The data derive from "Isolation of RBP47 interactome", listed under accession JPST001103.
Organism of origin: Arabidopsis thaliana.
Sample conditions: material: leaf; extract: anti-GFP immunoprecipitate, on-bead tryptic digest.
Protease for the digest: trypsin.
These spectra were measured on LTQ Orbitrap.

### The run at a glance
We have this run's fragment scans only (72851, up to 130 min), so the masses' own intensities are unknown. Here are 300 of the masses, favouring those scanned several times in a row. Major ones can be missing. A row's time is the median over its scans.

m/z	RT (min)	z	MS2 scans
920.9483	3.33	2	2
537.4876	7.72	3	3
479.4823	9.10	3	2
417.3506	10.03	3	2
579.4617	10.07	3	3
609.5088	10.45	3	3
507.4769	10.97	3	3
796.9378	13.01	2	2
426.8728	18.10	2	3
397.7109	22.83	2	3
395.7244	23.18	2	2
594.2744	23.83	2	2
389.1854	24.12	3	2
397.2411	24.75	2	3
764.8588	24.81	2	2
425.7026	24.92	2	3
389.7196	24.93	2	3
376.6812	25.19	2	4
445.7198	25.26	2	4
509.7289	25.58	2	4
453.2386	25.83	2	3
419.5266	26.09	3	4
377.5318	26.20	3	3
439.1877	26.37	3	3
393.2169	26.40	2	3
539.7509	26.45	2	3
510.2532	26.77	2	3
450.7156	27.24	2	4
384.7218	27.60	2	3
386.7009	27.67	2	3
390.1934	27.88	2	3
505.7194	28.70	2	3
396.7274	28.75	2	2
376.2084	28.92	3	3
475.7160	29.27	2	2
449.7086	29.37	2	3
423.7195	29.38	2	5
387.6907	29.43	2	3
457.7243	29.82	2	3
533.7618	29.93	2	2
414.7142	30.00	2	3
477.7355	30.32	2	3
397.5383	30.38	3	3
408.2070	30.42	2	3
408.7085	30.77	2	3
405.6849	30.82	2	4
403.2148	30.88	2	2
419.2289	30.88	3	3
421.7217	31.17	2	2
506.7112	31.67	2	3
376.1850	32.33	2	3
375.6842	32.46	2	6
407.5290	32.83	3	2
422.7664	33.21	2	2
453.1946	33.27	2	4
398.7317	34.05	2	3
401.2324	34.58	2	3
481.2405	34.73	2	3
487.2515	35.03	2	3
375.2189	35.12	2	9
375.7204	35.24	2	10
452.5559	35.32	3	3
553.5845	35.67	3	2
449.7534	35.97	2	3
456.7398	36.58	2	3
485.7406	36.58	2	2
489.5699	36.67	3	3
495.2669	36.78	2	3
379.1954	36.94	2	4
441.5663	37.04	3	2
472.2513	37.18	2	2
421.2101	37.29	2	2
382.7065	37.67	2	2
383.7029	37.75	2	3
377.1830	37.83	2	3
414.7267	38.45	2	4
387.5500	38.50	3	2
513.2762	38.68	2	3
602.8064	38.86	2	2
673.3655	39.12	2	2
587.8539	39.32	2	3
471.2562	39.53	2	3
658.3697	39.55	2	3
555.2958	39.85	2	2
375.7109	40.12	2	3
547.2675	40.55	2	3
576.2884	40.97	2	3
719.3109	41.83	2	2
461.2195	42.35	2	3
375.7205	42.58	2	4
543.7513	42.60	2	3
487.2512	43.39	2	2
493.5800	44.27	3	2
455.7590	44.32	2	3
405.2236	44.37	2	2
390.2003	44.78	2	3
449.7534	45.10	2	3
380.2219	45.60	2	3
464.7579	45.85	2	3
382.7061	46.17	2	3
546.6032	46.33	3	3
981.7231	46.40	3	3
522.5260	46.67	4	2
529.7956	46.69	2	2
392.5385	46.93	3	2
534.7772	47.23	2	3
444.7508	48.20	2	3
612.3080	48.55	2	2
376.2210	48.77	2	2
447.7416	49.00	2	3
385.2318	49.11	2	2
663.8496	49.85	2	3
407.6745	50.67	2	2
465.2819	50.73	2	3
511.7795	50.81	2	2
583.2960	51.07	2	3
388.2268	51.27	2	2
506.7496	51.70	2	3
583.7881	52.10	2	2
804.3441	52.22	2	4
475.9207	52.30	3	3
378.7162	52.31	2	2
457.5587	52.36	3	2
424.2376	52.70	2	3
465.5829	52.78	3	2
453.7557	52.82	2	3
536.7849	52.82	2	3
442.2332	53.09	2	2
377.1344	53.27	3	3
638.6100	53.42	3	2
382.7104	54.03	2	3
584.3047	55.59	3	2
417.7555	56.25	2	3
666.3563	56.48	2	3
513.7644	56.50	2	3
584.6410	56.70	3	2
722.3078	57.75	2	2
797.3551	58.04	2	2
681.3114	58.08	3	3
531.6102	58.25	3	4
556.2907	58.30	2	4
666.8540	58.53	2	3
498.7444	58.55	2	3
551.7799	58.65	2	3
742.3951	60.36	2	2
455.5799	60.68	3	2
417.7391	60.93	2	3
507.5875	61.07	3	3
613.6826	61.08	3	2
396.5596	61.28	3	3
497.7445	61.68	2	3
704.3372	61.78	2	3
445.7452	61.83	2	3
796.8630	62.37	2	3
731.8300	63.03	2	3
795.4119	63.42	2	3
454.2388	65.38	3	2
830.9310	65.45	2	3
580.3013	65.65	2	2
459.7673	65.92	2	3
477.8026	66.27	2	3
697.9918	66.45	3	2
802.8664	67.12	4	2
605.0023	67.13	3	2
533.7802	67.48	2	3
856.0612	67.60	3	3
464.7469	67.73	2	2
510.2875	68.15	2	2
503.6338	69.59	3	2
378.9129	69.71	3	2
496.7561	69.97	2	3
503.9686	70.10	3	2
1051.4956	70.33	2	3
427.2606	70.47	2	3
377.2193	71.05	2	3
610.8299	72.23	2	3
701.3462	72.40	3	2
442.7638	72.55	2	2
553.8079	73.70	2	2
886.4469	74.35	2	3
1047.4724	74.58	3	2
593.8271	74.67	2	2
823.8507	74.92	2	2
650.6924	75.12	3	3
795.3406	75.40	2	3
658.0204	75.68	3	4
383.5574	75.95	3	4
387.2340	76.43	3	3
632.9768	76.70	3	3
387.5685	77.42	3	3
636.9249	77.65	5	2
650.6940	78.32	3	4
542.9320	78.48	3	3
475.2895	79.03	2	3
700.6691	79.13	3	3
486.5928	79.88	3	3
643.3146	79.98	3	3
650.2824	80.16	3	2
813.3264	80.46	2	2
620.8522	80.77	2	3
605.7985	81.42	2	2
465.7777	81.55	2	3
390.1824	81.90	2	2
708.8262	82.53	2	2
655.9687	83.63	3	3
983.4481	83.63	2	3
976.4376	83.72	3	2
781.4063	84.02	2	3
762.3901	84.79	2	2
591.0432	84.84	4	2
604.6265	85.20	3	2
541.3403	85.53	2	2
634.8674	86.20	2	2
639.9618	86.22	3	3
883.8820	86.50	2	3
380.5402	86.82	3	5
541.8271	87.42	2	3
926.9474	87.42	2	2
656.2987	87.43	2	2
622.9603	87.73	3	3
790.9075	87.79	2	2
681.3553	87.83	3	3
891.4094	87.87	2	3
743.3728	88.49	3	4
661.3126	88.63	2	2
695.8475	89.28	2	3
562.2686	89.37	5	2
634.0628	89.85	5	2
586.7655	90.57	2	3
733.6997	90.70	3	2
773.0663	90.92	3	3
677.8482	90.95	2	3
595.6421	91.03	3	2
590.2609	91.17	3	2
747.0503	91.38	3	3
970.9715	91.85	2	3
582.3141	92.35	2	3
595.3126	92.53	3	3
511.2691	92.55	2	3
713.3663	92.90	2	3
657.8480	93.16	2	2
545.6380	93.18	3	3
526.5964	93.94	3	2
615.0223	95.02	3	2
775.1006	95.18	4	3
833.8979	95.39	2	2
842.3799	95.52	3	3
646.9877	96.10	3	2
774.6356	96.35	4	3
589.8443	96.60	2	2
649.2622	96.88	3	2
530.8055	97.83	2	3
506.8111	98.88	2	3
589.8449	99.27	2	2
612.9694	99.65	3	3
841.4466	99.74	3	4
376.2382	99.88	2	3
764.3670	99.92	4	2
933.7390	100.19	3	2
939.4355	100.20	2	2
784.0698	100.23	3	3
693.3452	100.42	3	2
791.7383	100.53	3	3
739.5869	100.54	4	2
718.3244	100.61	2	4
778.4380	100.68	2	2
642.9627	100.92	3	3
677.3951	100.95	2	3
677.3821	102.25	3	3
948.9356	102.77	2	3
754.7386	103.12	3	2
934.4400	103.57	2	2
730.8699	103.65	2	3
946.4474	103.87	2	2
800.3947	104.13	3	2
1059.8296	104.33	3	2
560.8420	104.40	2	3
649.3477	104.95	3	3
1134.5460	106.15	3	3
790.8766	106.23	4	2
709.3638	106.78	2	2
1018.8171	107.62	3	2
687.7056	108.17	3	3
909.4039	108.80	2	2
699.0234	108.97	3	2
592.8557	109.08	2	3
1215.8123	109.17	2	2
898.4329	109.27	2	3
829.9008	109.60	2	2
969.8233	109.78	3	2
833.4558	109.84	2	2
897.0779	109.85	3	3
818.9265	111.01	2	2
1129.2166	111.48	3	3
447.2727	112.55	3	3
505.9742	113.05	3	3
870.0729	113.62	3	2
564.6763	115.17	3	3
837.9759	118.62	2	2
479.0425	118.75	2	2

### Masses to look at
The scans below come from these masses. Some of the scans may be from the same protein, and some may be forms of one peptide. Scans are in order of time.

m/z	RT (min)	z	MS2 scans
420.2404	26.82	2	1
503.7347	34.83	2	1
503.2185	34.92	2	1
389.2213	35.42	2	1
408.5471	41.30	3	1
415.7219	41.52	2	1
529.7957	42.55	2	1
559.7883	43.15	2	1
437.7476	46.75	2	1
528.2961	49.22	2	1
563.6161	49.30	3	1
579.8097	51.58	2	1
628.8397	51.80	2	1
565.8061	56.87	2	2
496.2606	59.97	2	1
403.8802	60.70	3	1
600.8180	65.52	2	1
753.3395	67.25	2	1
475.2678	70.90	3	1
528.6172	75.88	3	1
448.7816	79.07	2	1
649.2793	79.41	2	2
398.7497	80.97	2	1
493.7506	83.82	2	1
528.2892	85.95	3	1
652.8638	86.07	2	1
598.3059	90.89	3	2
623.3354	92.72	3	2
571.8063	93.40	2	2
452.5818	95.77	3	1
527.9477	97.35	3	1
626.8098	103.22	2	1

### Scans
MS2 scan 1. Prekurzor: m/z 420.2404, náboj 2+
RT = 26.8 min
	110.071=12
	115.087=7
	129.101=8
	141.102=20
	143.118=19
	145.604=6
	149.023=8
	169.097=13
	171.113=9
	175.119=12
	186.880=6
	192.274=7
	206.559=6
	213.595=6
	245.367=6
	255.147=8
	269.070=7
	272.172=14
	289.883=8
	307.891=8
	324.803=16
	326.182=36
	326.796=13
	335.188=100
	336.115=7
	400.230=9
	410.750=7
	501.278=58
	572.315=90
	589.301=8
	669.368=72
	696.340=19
Peak identities: 141.102 int(AP-28), 143.118 a2, 169.097 int(AP), 171.113 b2, 175.119 y1, 255.147 y2-17, 272.172 y2, 326.182 y6-18(2+), 335.188 y6(2+), 400.230 y3, 501.278 y4, 572.315 y5, 669.368 y6
Shortlist:
  VAPATQPR 99%

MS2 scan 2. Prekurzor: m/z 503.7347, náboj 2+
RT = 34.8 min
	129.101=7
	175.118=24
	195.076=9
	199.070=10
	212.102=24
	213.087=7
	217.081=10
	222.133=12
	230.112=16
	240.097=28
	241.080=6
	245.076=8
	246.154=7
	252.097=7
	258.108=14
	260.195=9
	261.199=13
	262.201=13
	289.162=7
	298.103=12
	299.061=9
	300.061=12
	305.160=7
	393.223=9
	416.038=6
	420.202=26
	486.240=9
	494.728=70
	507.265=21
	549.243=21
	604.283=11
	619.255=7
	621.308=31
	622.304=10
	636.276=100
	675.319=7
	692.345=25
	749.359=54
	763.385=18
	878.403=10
Peak identities: 175.118 y1, 199.070 int(SE-18), 217.081 int(SE), 230.112 a2, 240.097 b2-18, 241.080 b2-17, 258.108 b2, 289.162 y2, 420.202 y3, 494.728 prec-18(2+), 549.243 y4, 619.255 y5-17, 636.276 y5, 749.359 y6, 878.403 y7
Shortlist:
  QEISEMNR 99%
Likely also present: EDAANNFAR, 2+, precursor 504.23. Ions: 245.076 b2, 246.154 y2, 393.223 y3, 507.265 y4, 621.308 y5, 692.345 y6, 763.385 y7

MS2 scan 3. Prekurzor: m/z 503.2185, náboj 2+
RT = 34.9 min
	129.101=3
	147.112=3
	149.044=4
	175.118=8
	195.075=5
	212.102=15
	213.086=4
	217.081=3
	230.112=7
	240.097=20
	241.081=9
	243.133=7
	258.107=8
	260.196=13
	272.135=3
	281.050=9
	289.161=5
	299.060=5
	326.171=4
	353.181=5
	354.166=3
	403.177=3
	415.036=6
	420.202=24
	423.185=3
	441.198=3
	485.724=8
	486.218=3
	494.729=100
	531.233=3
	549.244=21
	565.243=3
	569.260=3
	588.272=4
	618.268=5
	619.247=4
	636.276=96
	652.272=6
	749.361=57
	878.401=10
Peak identities: 175.118 y1, 213.086 a2, 241.081 b2, 272.135 y2-17, 289.161 y2, 326.171 a3, 354.166 b3, 423.185 b4-18, 441.198 b4, 565.243 y4, 588.272 y5-64, 652.272 y5
Shortlist:
  [-17.0265]-QEISEM[+15.9949]NR 90%

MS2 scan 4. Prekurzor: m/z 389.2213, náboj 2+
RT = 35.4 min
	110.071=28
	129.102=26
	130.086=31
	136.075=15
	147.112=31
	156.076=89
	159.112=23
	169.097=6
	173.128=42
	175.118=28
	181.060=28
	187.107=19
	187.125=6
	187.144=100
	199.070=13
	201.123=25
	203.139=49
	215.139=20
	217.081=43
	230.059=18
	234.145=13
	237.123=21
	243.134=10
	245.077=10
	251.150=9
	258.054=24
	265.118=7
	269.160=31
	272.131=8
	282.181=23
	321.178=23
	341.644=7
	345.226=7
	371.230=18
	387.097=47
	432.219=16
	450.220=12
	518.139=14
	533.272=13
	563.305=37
Peak identities: 129.102 y1-18, 130.086 y1-17, 147.112 y1, 187.144 a2, 215.139 b2, 234.145 y2, 321.178 y3, 450.220 y4, 563.305 y5
Shortlist:
  TLLESSK 85%

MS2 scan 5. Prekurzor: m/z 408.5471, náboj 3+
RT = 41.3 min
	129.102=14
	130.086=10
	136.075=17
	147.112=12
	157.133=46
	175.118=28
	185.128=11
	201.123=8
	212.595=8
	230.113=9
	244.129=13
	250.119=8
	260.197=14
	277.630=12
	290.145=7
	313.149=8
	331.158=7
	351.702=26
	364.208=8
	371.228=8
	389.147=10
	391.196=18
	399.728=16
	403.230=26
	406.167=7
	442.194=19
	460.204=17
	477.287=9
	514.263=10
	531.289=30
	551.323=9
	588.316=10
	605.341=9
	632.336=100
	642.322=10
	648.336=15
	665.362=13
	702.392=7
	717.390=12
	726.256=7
Peak identities: 129.102 y1-18, 130.086 y1-17, 136.075 imm Y, 147.112 y1, 244.129 b2, 260.197 y2, 371.228 y3-17, 442.194 b4-18, 460.204 b4, 551.323 y4, 648.336 y5-17, 665.362 y5
Shortlist:
  KDESVNYQLK 99%

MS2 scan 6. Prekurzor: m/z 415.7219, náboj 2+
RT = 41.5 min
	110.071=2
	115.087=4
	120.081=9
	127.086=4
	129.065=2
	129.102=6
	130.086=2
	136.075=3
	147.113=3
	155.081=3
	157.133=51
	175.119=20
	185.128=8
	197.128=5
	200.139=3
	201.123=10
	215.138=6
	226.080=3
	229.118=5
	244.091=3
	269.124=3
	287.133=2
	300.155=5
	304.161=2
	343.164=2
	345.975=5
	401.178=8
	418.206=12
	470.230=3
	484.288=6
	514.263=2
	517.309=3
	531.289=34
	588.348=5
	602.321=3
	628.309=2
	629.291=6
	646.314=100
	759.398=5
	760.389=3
Peak identities: 157.133 a2, 175.119 y1, 185.128 b2, 201.123 int(LD-28), 226.080 int(NE-18), 229.118 int(LD), 244.091 int(NE), 287.133 y2-17, 300.155 b3, 304.161 y2, 401.178 y3-17, 418.206 y3, 514.263 y4-17, 531.289 y4, 628.309 y5-18, 629.291 y5-17, 646.314 y5, 759.398 y6
Shortlist:
  ALDINER 99%

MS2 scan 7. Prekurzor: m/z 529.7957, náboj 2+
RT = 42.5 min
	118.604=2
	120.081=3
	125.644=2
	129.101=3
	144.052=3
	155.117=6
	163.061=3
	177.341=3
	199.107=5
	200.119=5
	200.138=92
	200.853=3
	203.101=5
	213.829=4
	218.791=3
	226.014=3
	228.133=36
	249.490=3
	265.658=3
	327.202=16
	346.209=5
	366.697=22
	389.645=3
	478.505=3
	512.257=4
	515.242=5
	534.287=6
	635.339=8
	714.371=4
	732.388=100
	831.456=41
Peak identities: 129.101 y1-18, 199.107 int(PT), 200.138 a2, 228.133 b2, 327.202 b3, 346.209 y4, 366.697 y8(2+), 515.242 int(PTSTGA), 534.287 y6, 635.339 y7, 714.371 y8-18, 732.388 y8, 831.456 y9
Shortlist:
  NIVPTSTGAAK 99%

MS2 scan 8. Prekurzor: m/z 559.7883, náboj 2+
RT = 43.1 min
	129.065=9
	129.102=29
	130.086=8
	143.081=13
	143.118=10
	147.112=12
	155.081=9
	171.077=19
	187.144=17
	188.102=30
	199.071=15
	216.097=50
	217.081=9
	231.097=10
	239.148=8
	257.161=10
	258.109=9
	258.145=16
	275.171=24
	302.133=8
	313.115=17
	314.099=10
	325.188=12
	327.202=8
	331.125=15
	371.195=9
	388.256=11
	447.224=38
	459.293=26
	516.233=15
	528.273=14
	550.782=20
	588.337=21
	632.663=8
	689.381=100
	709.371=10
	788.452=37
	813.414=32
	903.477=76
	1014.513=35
Peak identities: 129.102 y1-18, 130.086 y1-17, 147.112 y1, 188.102 a2, 199.071 b2-17, 216.097 b2, 217.081 int(TD), 231.097 int(TE), 257.161 y2-18, 258.145 y2-17, 275.171 y2, 302.133 int(TEA), 313.115 b3-18, 314.099 b3-17, 331.125 b3, 388.256 y3, 459.293 y4, 550.782 prec-18(2+), 588.337 y5, 689.381 y6, 788.452 y7, 903.477 y8
Shortlist:
  NTDVTEAIQK 99%

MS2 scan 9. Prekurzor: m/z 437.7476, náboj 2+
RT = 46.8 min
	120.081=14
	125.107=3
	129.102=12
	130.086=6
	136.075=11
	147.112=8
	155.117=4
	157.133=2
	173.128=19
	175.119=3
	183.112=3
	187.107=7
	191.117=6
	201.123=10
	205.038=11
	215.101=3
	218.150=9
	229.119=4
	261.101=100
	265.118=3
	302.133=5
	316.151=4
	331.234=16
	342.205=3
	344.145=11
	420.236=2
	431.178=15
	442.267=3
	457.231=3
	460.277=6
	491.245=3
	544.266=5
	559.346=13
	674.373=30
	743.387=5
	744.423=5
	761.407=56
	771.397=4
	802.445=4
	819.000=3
Peak identities: 129.102 y1-18, 130.086 y1-17, 147.112 y1, 173.128 a2, 183.112 b2-18, 201.123 b2, 218.150 y2, 316.151 b3, 331.234 y3, 342.205 int(DLL), 344.145 int(LDD), 431.178 b4, 457.231 int(LDDL), 544.266 b5, 559.346 y5, 674.373 y6
Shortlist:
  SLDDLLAK 90%
  LSDDLLAK 5%
Two adjacent residues could be the other way round.

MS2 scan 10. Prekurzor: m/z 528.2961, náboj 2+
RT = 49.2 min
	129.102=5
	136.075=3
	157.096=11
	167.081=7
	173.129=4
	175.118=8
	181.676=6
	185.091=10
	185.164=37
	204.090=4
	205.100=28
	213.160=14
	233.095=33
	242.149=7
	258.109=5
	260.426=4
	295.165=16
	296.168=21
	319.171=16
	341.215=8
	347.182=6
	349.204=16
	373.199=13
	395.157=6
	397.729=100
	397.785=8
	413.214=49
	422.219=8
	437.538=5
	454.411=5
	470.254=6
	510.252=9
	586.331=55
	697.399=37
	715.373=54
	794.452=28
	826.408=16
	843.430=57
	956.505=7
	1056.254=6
Peak identities: 175.118 y1, 185.164 a2, 213.160 b2, 242.149 int(LQ), 258.109 int(QE), 319.171 y3, 341.215 b3, 413.214 y8-18(2+), 422.219 y8(2+), 470.254 b4, 510.252 b5-17, 586.331 y6, 715.373 y7, 826.408 y8-17, 843.430 y8, 956.505 y9
Shortlist:
  VLQEGPLSGR 99%

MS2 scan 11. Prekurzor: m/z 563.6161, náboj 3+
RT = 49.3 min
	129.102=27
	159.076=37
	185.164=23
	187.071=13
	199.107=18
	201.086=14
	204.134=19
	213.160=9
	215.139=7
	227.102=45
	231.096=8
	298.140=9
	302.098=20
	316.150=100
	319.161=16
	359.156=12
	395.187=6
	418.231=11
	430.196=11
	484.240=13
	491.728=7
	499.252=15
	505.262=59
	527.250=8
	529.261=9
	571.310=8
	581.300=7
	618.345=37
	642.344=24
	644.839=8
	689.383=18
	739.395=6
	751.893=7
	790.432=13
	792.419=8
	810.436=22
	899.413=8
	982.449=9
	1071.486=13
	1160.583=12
Peak identities: 129.102 y1-18, 159.076 a2, 187.071 b2, 204.134 y2, 231.096 int(ET), 302.098 b3, 319.161 y3, 359.156 int(GETA), 418.231 y4, 491.728 b10-18(2+), 505.262 y5, 527.250 b11-18(2+), 529.261 b5, 618.345 y6, 644.839 y13(2+), 689.383 y7, 751.893 y15(2+), 790.432 y8, 899.413 b9, 982.449 b10-18, 1071.486 b11, 1160.583 y12
Shortlist:
  DADVKPSGETAISVDGK 99%

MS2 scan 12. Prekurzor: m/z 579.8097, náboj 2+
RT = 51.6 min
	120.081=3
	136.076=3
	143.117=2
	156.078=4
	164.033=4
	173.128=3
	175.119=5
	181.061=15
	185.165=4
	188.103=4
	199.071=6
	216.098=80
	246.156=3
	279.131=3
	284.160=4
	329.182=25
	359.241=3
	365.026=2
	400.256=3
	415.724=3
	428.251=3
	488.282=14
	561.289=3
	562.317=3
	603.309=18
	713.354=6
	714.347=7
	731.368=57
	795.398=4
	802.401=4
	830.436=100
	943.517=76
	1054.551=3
Peak identities: 175.119 y1, 188.103 a2, 199.071 b2-17, 216.098 b2, 246.156 y2, 329.182 b3, 359.241 y3, 400.256 a4, 415.724 y7(2+), 428.251 b4, 488.282 y4, 603.309 y5, 713.354 y6-18, 714.347 y6-17, 731.368 y6, 830.436 y7, 943.517 y8, 1054.551 y9-17
Shortlist:
  SQIVQDELAR 99%

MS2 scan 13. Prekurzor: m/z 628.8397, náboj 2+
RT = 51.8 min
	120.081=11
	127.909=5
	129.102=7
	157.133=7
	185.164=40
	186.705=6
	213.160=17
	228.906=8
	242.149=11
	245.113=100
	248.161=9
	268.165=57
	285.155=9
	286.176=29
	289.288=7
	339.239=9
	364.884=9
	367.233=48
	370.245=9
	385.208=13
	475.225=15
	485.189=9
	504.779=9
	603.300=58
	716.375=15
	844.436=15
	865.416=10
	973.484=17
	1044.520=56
Peak identities: 129.102 y1-18, 185.164 a2, 213.160 b2, 248.161 y2, 603.300 y5, 716.375 y6, 844.436 y7, 973.484 y8, 1044.520 y9
Shortlist:
  IVAEQLPEETK 99%

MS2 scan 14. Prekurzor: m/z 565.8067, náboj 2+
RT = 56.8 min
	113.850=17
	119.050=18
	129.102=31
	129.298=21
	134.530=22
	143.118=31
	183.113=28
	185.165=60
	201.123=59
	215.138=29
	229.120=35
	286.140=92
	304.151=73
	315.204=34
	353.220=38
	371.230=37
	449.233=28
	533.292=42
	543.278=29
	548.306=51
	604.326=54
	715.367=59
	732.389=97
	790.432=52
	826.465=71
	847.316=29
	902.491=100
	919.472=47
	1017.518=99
Peak identities: 129.102 y1-18, 201.123 a2, 229.120 b2, 286.140 b3, 533.292 y5, 604.326 y6, 715.367 y7-17, 732.389 y7, 902.491 y9, 1017.518 y10
Shortlist:
  IDGIQATGLDK 99%

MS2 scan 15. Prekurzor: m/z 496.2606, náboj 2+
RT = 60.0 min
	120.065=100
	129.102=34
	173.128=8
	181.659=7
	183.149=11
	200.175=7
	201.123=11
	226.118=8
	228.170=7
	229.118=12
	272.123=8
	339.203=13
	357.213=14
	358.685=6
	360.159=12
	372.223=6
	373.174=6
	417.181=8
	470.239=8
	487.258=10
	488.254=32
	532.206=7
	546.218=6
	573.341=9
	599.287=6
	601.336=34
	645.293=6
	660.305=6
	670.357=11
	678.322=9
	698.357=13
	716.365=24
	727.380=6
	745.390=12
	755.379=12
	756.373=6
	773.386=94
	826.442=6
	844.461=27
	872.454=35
Peak identities: 120.065 y1, 200.175 a2, 201.123 y2-18, 228.170 b2, 229.118 int(VE), 272.123 int(DGV), 339.203 b3-18, 357.213 b3, 358.685 b6(2+), 360.159 int(VEM), 373.174 y4-18, 417.181 int(MLDG), 470.239 b4-18, 487.258 prec-18(2+), 488.254 b4, 573.341 a5, 601.336 b5, 698.357 b6-18, 716.365 b6, 745.390 a7, 755.379 b7-18, 773.386 b7, 844.461 a8, 872.454 b8
Shortlist:
  KVEMLDGVT 99%

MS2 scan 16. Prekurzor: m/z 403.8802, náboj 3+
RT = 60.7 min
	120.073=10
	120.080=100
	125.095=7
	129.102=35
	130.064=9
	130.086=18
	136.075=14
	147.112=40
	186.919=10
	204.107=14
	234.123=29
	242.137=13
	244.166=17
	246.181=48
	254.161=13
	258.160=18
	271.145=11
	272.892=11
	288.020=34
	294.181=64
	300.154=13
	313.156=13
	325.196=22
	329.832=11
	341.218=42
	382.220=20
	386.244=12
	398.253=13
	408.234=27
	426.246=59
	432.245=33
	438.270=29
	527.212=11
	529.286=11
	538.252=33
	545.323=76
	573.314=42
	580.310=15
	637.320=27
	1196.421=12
Peak identities: 120.080 imm F, 129.102 y1-18, 130.086 y1-17, 147.112 y1, 254.161 b2, 294.181 y2, 325.196 b3, 398.253 a4, 408.234 b4-18, 426.246 b4, 538.252 y4, 545.323 a5, 573.314 b5, 637.320 y5
Shortlist:
  RPATFVEDFK 99%

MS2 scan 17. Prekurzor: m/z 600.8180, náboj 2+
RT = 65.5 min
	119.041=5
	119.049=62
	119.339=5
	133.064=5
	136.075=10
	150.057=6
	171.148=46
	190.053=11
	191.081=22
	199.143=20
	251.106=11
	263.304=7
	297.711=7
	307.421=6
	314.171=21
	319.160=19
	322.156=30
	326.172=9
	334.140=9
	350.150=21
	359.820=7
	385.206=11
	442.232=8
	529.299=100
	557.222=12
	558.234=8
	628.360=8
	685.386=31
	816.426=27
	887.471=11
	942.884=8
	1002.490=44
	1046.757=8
Peak identities: 171.148 a2, 199.143 b2, 314.171 b3, 319.160 y3, 326.172 int(PID), 385.206 b4, 529.299 y5, 628.360 y6, 685.386 y7, 816.426 y8, 887.471 y9, 1002.490 y10
Shortlist:
  VVDAMGVPIDGK 99%

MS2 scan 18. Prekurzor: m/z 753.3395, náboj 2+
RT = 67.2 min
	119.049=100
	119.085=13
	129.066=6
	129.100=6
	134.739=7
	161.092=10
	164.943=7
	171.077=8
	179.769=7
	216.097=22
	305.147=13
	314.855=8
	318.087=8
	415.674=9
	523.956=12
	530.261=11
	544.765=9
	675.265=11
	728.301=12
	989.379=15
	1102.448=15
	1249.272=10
Peak identities: 161.092 y2, 216.097 int(SGA), 305.147 y4, 675.265 b8, 989.379 b12, 1102.448 b13
Shortlist:
  SDDGGAATAAGDLVSGAA 90%

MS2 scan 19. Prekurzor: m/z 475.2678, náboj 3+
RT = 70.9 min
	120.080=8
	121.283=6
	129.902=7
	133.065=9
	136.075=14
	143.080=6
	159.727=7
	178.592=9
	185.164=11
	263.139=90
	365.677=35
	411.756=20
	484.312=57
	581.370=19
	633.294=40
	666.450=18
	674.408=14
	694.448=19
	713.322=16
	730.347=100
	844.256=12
Peak identities: 365.677 y6(2+), 484.312 b4, 581.370 b5, 633.294 y5, 666.450 a6, 694.448 b6, 713.322 y6-17, 730.347 y6
Shortlist:
  KIEIPLPNEQSR 90%

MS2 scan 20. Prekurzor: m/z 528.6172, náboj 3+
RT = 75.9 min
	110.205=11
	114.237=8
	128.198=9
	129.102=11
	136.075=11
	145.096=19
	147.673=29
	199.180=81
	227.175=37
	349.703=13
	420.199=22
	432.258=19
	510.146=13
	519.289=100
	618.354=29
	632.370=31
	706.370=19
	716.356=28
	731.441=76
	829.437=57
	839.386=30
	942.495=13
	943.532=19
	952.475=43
Peak identities: 145.096 a2, 420.199 b8(2+), 432.258 y4, 519.289 y5, 632.370 y6, 839.386 b8, 952.475 b9
Shortlist:
  TALSHVDN[+0.9840]LISGVTR 80%

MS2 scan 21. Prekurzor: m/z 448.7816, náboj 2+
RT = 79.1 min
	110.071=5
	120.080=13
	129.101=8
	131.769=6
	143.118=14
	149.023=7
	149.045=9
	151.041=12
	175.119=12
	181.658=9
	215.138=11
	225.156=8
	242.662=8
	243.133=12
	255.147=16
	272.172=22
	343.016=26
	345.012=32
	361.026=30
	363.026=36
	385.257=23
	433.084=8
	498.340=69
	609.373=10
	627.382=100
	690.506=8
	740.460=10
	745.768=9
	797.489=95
Peak identities: 129.101 a2, 175.119 y1, 215.138 int(IE-28), 243.133 int(IE), 255.147 y2-17, 272.172 y2, 385.257 y3, 498.340 y4, 609.373 y5-18, 627.382 y5, 740.460 y6, 797.489 y7
Shortlist:
  VGIELIPR 99%

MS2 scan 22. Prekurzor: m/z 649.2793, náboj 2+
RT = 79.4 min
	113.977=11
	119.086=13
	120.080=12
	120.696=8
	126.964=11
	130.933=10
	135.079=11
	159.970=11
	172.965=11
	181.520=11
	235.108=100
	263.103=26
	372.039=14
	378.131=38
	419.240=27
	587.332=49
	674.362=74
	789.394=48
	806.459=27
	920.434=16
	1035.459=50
Peak identities: 120.080 imm F, 235.108 a2, 263.103 b2, 378.131 b3, 419.240 y3, 587.332 y5, 674.362 y6, 789.394 y7, 920.434 y8, 1035.459 y9
Shortlist:
  DFDMDSPAPFR 99%

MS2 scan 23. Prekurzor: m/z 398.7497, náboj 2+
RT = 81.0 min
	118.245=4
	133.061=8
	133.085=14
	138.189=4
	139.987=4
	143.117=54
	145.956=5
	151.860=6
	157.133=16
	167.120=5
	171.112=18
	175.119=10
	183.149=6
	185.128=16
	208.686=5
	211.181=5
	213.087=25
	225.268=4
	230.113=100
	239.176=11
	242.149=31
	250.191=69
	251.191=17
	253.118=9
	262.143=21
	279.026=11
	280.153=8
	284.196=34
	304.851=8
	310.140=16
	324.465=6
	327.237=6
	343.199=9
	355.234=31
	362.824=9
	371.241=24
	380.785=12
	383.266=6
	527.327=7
Peak identities: 133.061 y1, 143.117 a2, 157.133 int(AL-28), 171.112 b2, 185.128 int(AL), 213.087 y2-17, 230.113 y2, 242.149 b3, 284.196 int(VAL), 327.237 a4, 343.199 y3, 355.234 b4, 383.266 int(VALV)
Shortlist:
  AVALVLPN 99%

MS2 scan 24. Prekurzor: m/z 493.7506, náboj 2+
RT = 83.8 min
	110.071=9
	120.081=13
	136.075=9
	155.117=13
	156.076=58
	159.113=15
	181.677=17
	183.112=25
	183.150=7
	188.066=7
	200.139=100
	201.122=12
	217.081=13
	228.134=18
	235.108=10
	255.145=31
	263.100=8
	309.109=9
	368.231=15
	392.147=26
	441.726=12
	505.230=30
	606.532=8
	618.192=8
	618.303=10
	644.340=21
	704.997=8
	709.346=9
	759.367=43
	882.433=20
Peak identities: 110.071 imm H, 120.081 imm F, 156.076 y1, 200.139 a2, 228.134 b2, 255.145 y2, 368.231 y3, 392.147 int(DFE), 505.230 int(LDFE), 644.340 y5, 759.367 y6
Shortlist:
  NLDFELVH 99%

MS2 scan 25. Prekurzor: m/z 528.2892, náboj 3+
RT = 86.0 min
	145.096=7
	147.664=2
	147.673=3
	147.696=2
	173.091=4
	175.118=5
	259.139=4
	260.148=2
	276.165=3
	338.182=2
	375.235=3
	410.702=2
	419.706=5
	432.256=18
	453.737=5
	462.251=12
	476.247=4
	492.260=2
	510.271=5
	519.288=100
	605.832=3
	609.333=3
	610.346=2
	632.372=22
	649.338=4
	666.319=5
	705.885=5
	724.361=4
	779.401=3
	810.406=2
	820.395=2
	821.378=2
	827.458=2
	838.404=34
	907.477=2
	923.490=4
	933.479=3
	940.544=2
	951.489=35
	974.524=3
Peak identities: 145.096 a2, 173.091 b2, 175.118 y1, 259.139 y2-17, 260.148 y5(2+), 276.165 y2, 338.182 int(LSH), 375.235 y3, 410.702 b8-18(2+), 419.706 b8(2+), 432.256 y4, 476.247 b9(2+), 492.260 b5-18, 510.271 b5, 519.288 y5, 605.832 y11(2+), 609.333 b6, 632.372 y6, 705.885 y13(2+), 724.361 b7, 810.406 a8, 820.395 b8-18, 821.378 b8-17, 838.404 b8, 923.490 a9, 933.479 b9-18, 951.489 b9, 974.524 y9
Shortlist:
  TALSHVDNLISGVTR 99%

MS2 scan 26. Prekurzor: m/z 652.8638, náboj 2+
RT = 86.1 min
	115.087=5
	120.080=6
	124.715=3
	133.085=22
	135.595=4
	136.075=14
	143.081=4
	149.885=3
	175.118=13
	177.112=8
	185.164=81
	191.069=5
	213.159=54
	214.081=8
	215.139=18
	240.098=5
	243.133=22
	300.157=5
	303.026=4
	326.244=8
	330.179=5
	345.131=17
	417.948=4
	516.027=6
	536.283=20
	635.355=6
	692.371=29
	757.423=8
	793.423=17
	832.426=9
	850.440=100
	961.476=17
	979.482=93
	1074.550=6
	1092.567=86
Peak identities: 120.080 imm F, 175.118 y1, 185.164 a2, 213.159 b2, 215.139 int(IE-28), 243.133 int(IE), 300.157 int(IEG), 326.244 b3, 536.283 y4, 635.355 y5, 692.371 y6, 793.423 y7, 832.426 y8-18, 850.440 y8, 961.476 y9-18, 979.482 y9, 1074.550 y10-18, 1092.567 y10
Shortlist:
  IVIEGTGVFVDR 50%
  LVIEGTGVFVDR 50%
I/L variants: identical fragment masses.

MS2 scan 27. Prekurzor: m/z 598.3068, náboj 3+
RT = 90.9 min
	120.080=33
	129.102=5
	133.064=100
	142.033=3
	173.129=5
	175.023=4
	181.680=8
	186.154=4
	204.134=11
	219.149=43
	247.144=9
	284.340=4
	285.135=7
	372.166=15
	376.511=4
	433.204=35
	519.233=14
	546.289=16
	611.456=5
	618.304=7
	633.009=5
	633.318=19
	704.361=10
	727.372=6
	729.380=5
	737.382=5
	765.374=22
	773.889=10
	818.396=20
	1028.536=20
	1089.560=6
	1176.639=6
Peak identities: 120.080 imm F, 129.102 y1-18, 204.134 y2, 219.149 a2, 247.144 b2, 285.135 int(HF), 372.166 int(YAH), 433.204 y5, 519.233 int(YAHF), 546.289 y6, 618.304 b5, 633.318 y7, 704.361 y8, 737.382 a6, 765.374 b6, 773.889 y15(2+), 818.396 y9, 1028.536 y11, 1089.560 b9
Shortlist:
  FVYAHFPINASIGGDGK 99%

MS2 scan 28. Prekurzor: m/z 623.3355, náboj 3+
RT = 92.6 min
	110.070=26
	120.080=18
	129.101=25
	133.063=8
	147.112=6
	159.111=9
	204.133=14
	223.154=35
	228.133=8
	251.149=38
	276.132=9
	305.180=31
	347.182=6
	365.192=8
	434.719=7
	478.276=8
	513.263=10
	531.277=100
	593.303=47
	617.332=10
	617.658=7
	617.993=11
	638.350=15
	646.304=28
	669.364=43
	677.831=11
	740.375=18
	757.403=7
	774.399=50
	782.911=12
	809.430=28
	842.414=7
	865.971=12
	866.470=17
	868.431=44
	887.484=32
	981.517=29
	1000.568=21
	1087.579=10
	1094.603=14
Peak identities: 110.070 imm H, 120.080 imm F, 129.101 y1-18, 147.112 y1, 204.133 y2, 223.154 a2, 228.133 int(LN), 251.149 b2, 276.132 int(FQ), 305.180 y3, 347.182 b3-18, 365.192 b3, 434.719 b7(2+), 478.276 b4, 513.263 y5-18, 531.277 y5, 593.303 b5, 617.332 prec-18(3+), 617.658 prec-17(3+), 617.993 prec-17(3+) isotope, 638.350 y11(2+), 646.304 y6, 669.364 b11(2+), 740.375 b6, 774.399 y7, 809.430 y14(2+), 865.971 y15(2+), 866.470 y15(2+) isotope, 868.431 b7, 887.484 y8, 981.517 b8, 1000.568 y9, 1094.603 b9
Shortlist:
  HLNLDFQLIKDPETGK 99%

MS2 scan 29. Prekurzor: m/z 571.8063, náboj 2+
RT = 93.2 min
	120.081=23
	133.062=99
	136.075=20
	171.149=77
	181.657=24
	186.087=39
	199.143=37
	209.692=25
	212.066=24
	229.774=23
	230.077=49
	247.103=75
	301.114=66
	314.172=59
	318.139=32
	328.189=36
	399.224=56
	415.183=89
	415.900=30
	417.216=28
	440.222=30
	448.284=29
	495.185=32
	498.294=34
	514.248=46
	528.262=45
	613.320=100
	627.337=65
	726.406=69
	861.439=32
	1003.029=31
Peak identities: 133.062 y1, 171.149 a2, 186.087 int(AN), 199.143 b2, 230.077 y2-17, 247.103 y2, 301.114 y3-17, 314.172 b3, 318.139 y3, 328.189 int(VDL), 399.224 int(VDLA), 415.183 int(DLAD), 417.216 y4, 498.294 b5, 613.320 b6, 726.406 b7
Shortlist:
  VVDLADIVANN 99%

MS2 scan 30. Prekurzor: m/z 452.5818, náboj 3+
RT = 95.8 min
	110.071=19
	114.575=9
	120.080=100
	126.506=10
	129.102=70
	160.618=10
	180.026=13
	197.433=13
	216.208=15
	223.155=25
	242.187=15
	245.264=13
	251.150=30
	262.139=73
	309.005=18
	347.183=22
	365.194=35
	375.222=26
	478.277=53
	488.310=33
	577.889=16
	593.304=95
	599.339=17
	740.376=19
Compared with scan 28, the neutral mass is about 512.26 Da lighter. The peaks in common include scan 28's b2, b3, b4, b5 and b6. Moved by the same mass: scan 28's y7 to 262.139 (y2 here), y8 to 375.222 (y3 here), y9 to 488.310 (y4 here).
Peak identities: 110.071 imm H, 120.080 imm F, 223.155 a2, 242.187 int(IK), 251.150 b2, 262.139 y2, 347.183 b3-18, 365.194 b3, 375.222 y3, 478.277 b4, 488.310 y4, 593.304 b5, 599.339 y5-17, 740.376 b6
Shortlist:
  HLNLDFQLIKD 99%

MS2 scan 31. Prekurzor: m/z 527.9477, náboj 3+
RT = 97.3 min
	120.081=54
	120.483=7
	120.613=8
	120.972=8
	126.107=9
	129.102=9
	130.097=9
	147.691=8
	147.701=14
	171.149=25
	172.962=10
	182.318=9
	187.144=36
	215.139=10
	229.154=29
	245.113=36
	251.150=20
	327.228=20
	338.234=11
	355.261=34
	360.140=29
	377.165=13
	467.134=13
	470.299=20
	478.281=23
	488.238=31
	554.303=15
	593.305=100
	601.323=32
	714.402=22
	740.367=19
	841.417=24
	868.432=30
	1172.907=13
Relative to scan 30, the neutral mass is about 226.10 Da heavier. Recurring here: scan 30's b2, b4, b5 and b6. Shifted by that mass: that scan's y2 to 488.238 (y4 here), y3 to 601.323 (y5 here), y4 to 714.402 (y6 here).
Peak identities: 120.081 imm F, 245.113 y2, 251.150 b2, 360.140 y3, 470.299 int(LIKD), 478.281 b4, 488.238 y4, 593.305 b5, 601.323 y5, 714.402 y6, 740.367 b6, 868.432 b7
Shortlist:
  HLNLDFQLIKDPE 99%

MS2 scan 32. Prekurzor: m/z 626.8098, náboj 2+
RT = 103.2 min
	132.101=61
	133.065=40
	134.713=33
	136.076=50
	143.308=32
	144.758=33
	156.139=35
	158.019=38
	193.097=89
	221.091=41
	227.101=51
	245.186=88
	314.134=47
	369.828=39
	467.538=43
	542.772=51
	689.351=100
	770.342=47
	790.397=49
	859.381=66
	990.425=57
Peak identities: 132.101 y1, 136.076 imm Y, 193.097 a2, 221.091 b2, 227.101 int(PE), 245.186 y2, 314.134 int(PES), 689.351 y6, 790.397 y7, 859.381 b8-18, 990.425 b9-18
Shortlist:
  GYIETPESMLL 99%

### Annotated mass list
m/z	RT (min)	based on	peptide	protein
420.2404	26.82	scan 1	VAPATQPR	psaA
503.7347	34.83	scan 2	QEISEMNR	-
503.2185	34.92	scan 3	[-17.0265]-QEISEM[+15.9949]NR	-
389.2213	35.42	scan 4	TLLESSK	REC2 (or a close relative)
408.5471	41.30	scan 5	KDESVNYQLK	EBP1
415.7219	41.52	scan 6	ALDINER	REC1 (or a close relative)
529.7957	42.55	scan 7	NIVPTSTGAAK	GAPA1 (or a close relative)
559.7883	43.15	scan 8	NTDVTEAIQK	EBP1
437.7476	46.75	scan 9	SLDDLLAK	inositol oxygenase (A0A7G2DT51)
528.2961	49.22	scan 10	VLQEGPLSGR	EBP1
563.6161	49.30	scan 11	DADVKPSGETAISVDGK	GAPA1
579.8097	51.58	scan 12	SQIVQDELAR	DRP2B (or a close relative)
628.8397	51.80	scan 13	IVAEQLPEETK	REC2
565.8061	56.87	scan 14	IDGIQATGLDK	REC1
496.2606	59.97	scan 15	KVEMLDGVT	RPL9B
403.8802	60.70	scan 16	RPATFVEDFK	XTH6
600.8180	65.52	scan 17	VVDAMGVPIDGK	ATPA
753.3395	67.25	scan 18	SDDGGAATAAGDLVSGAA	PSRP6
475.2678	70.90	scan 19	KIEIPLPNEQSR	RPT4A (or a close relative)
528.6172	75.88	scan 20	TALSHVDN[+0.9840]LISGVTR (uncertain)	RPL9B, if the peptide is right
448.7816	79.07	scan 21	VGIELIPR	REC1
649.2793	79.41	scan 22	DFDMDSPAPFR	REC1
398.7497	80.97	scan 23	AVALVLPN	GAPA1 (or a close relative)
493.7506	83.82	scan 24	NLDFELVH	GSTF2 (or a close relative)
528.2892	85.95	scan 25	TALSHVDNLISGVTR	RPL9B
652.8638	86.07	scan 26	IVIEGTGVFVDR (I or L uncertain)	GAPA1 (or a close relative)
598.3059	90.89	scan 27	FVYAHFPINASIGGDGK	RPL9B
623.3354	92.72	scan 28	HLNLDFQLIKDPETGK	RPL9B
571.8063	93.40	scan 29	VVDLADIVANN	GAPA1 (or a close relative)
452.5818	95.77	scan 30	HLNLDFQLIKD	RPL9B (or a close relative)
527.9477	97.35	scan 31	HLNLDFQLIKDPE	RPL9B
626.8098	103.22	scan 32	GYIETPESMLL	At3g13930

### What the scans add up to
- Scans 4 and 13: 2 peptides of Protein REDUCED CHLOROPLAST COVERAGE 2 (REC2, F4JKH6). These scans cover residues 894-900 and 1386-1396 of its 1819 residues. 1 of the peptides could also come from a close relative.
- Scans 5, 8 and 10: 3 peptides of ERBB-3 BINDING PROTEIN 1 (EBP1, Q96327). These scans cover residues 128-137, 162-171 and 247-256 of its 392 residues.
- Scans 6, 14, 21 and 22: 4 peptides of Protein REDUCED CHLOROPLAST COVERAGE 1 (REC1, F4HS99). These scans cover residues 414-424, 833-851 and 948-954 of its 1797 residues. 1 of the peptides could also come from a close relative.
- Scans 7, 11, 23, 26 and 29: 5 peptides of Glyceraldehyde-3-phosphate dehydrogenase GAPA1, chloroplastic (GAPA1, P25856). These scans cover residues 116-132, 154-165, 265-283 and 384-394 of its 396 residues. 4 of the peptides could also come from a close relative.
- Scans 15, 25, 27, 28, 30 and 31: 6 peptides of Large ribosomal subunit protein uL6z/uL6y (RPL9B, P49209). These scans cover residues 40-55, 75-89, 97-113 and 128-136 of its 194 residues. 1 of the peptides could also come from a close relative. Scan 20 may belong here too.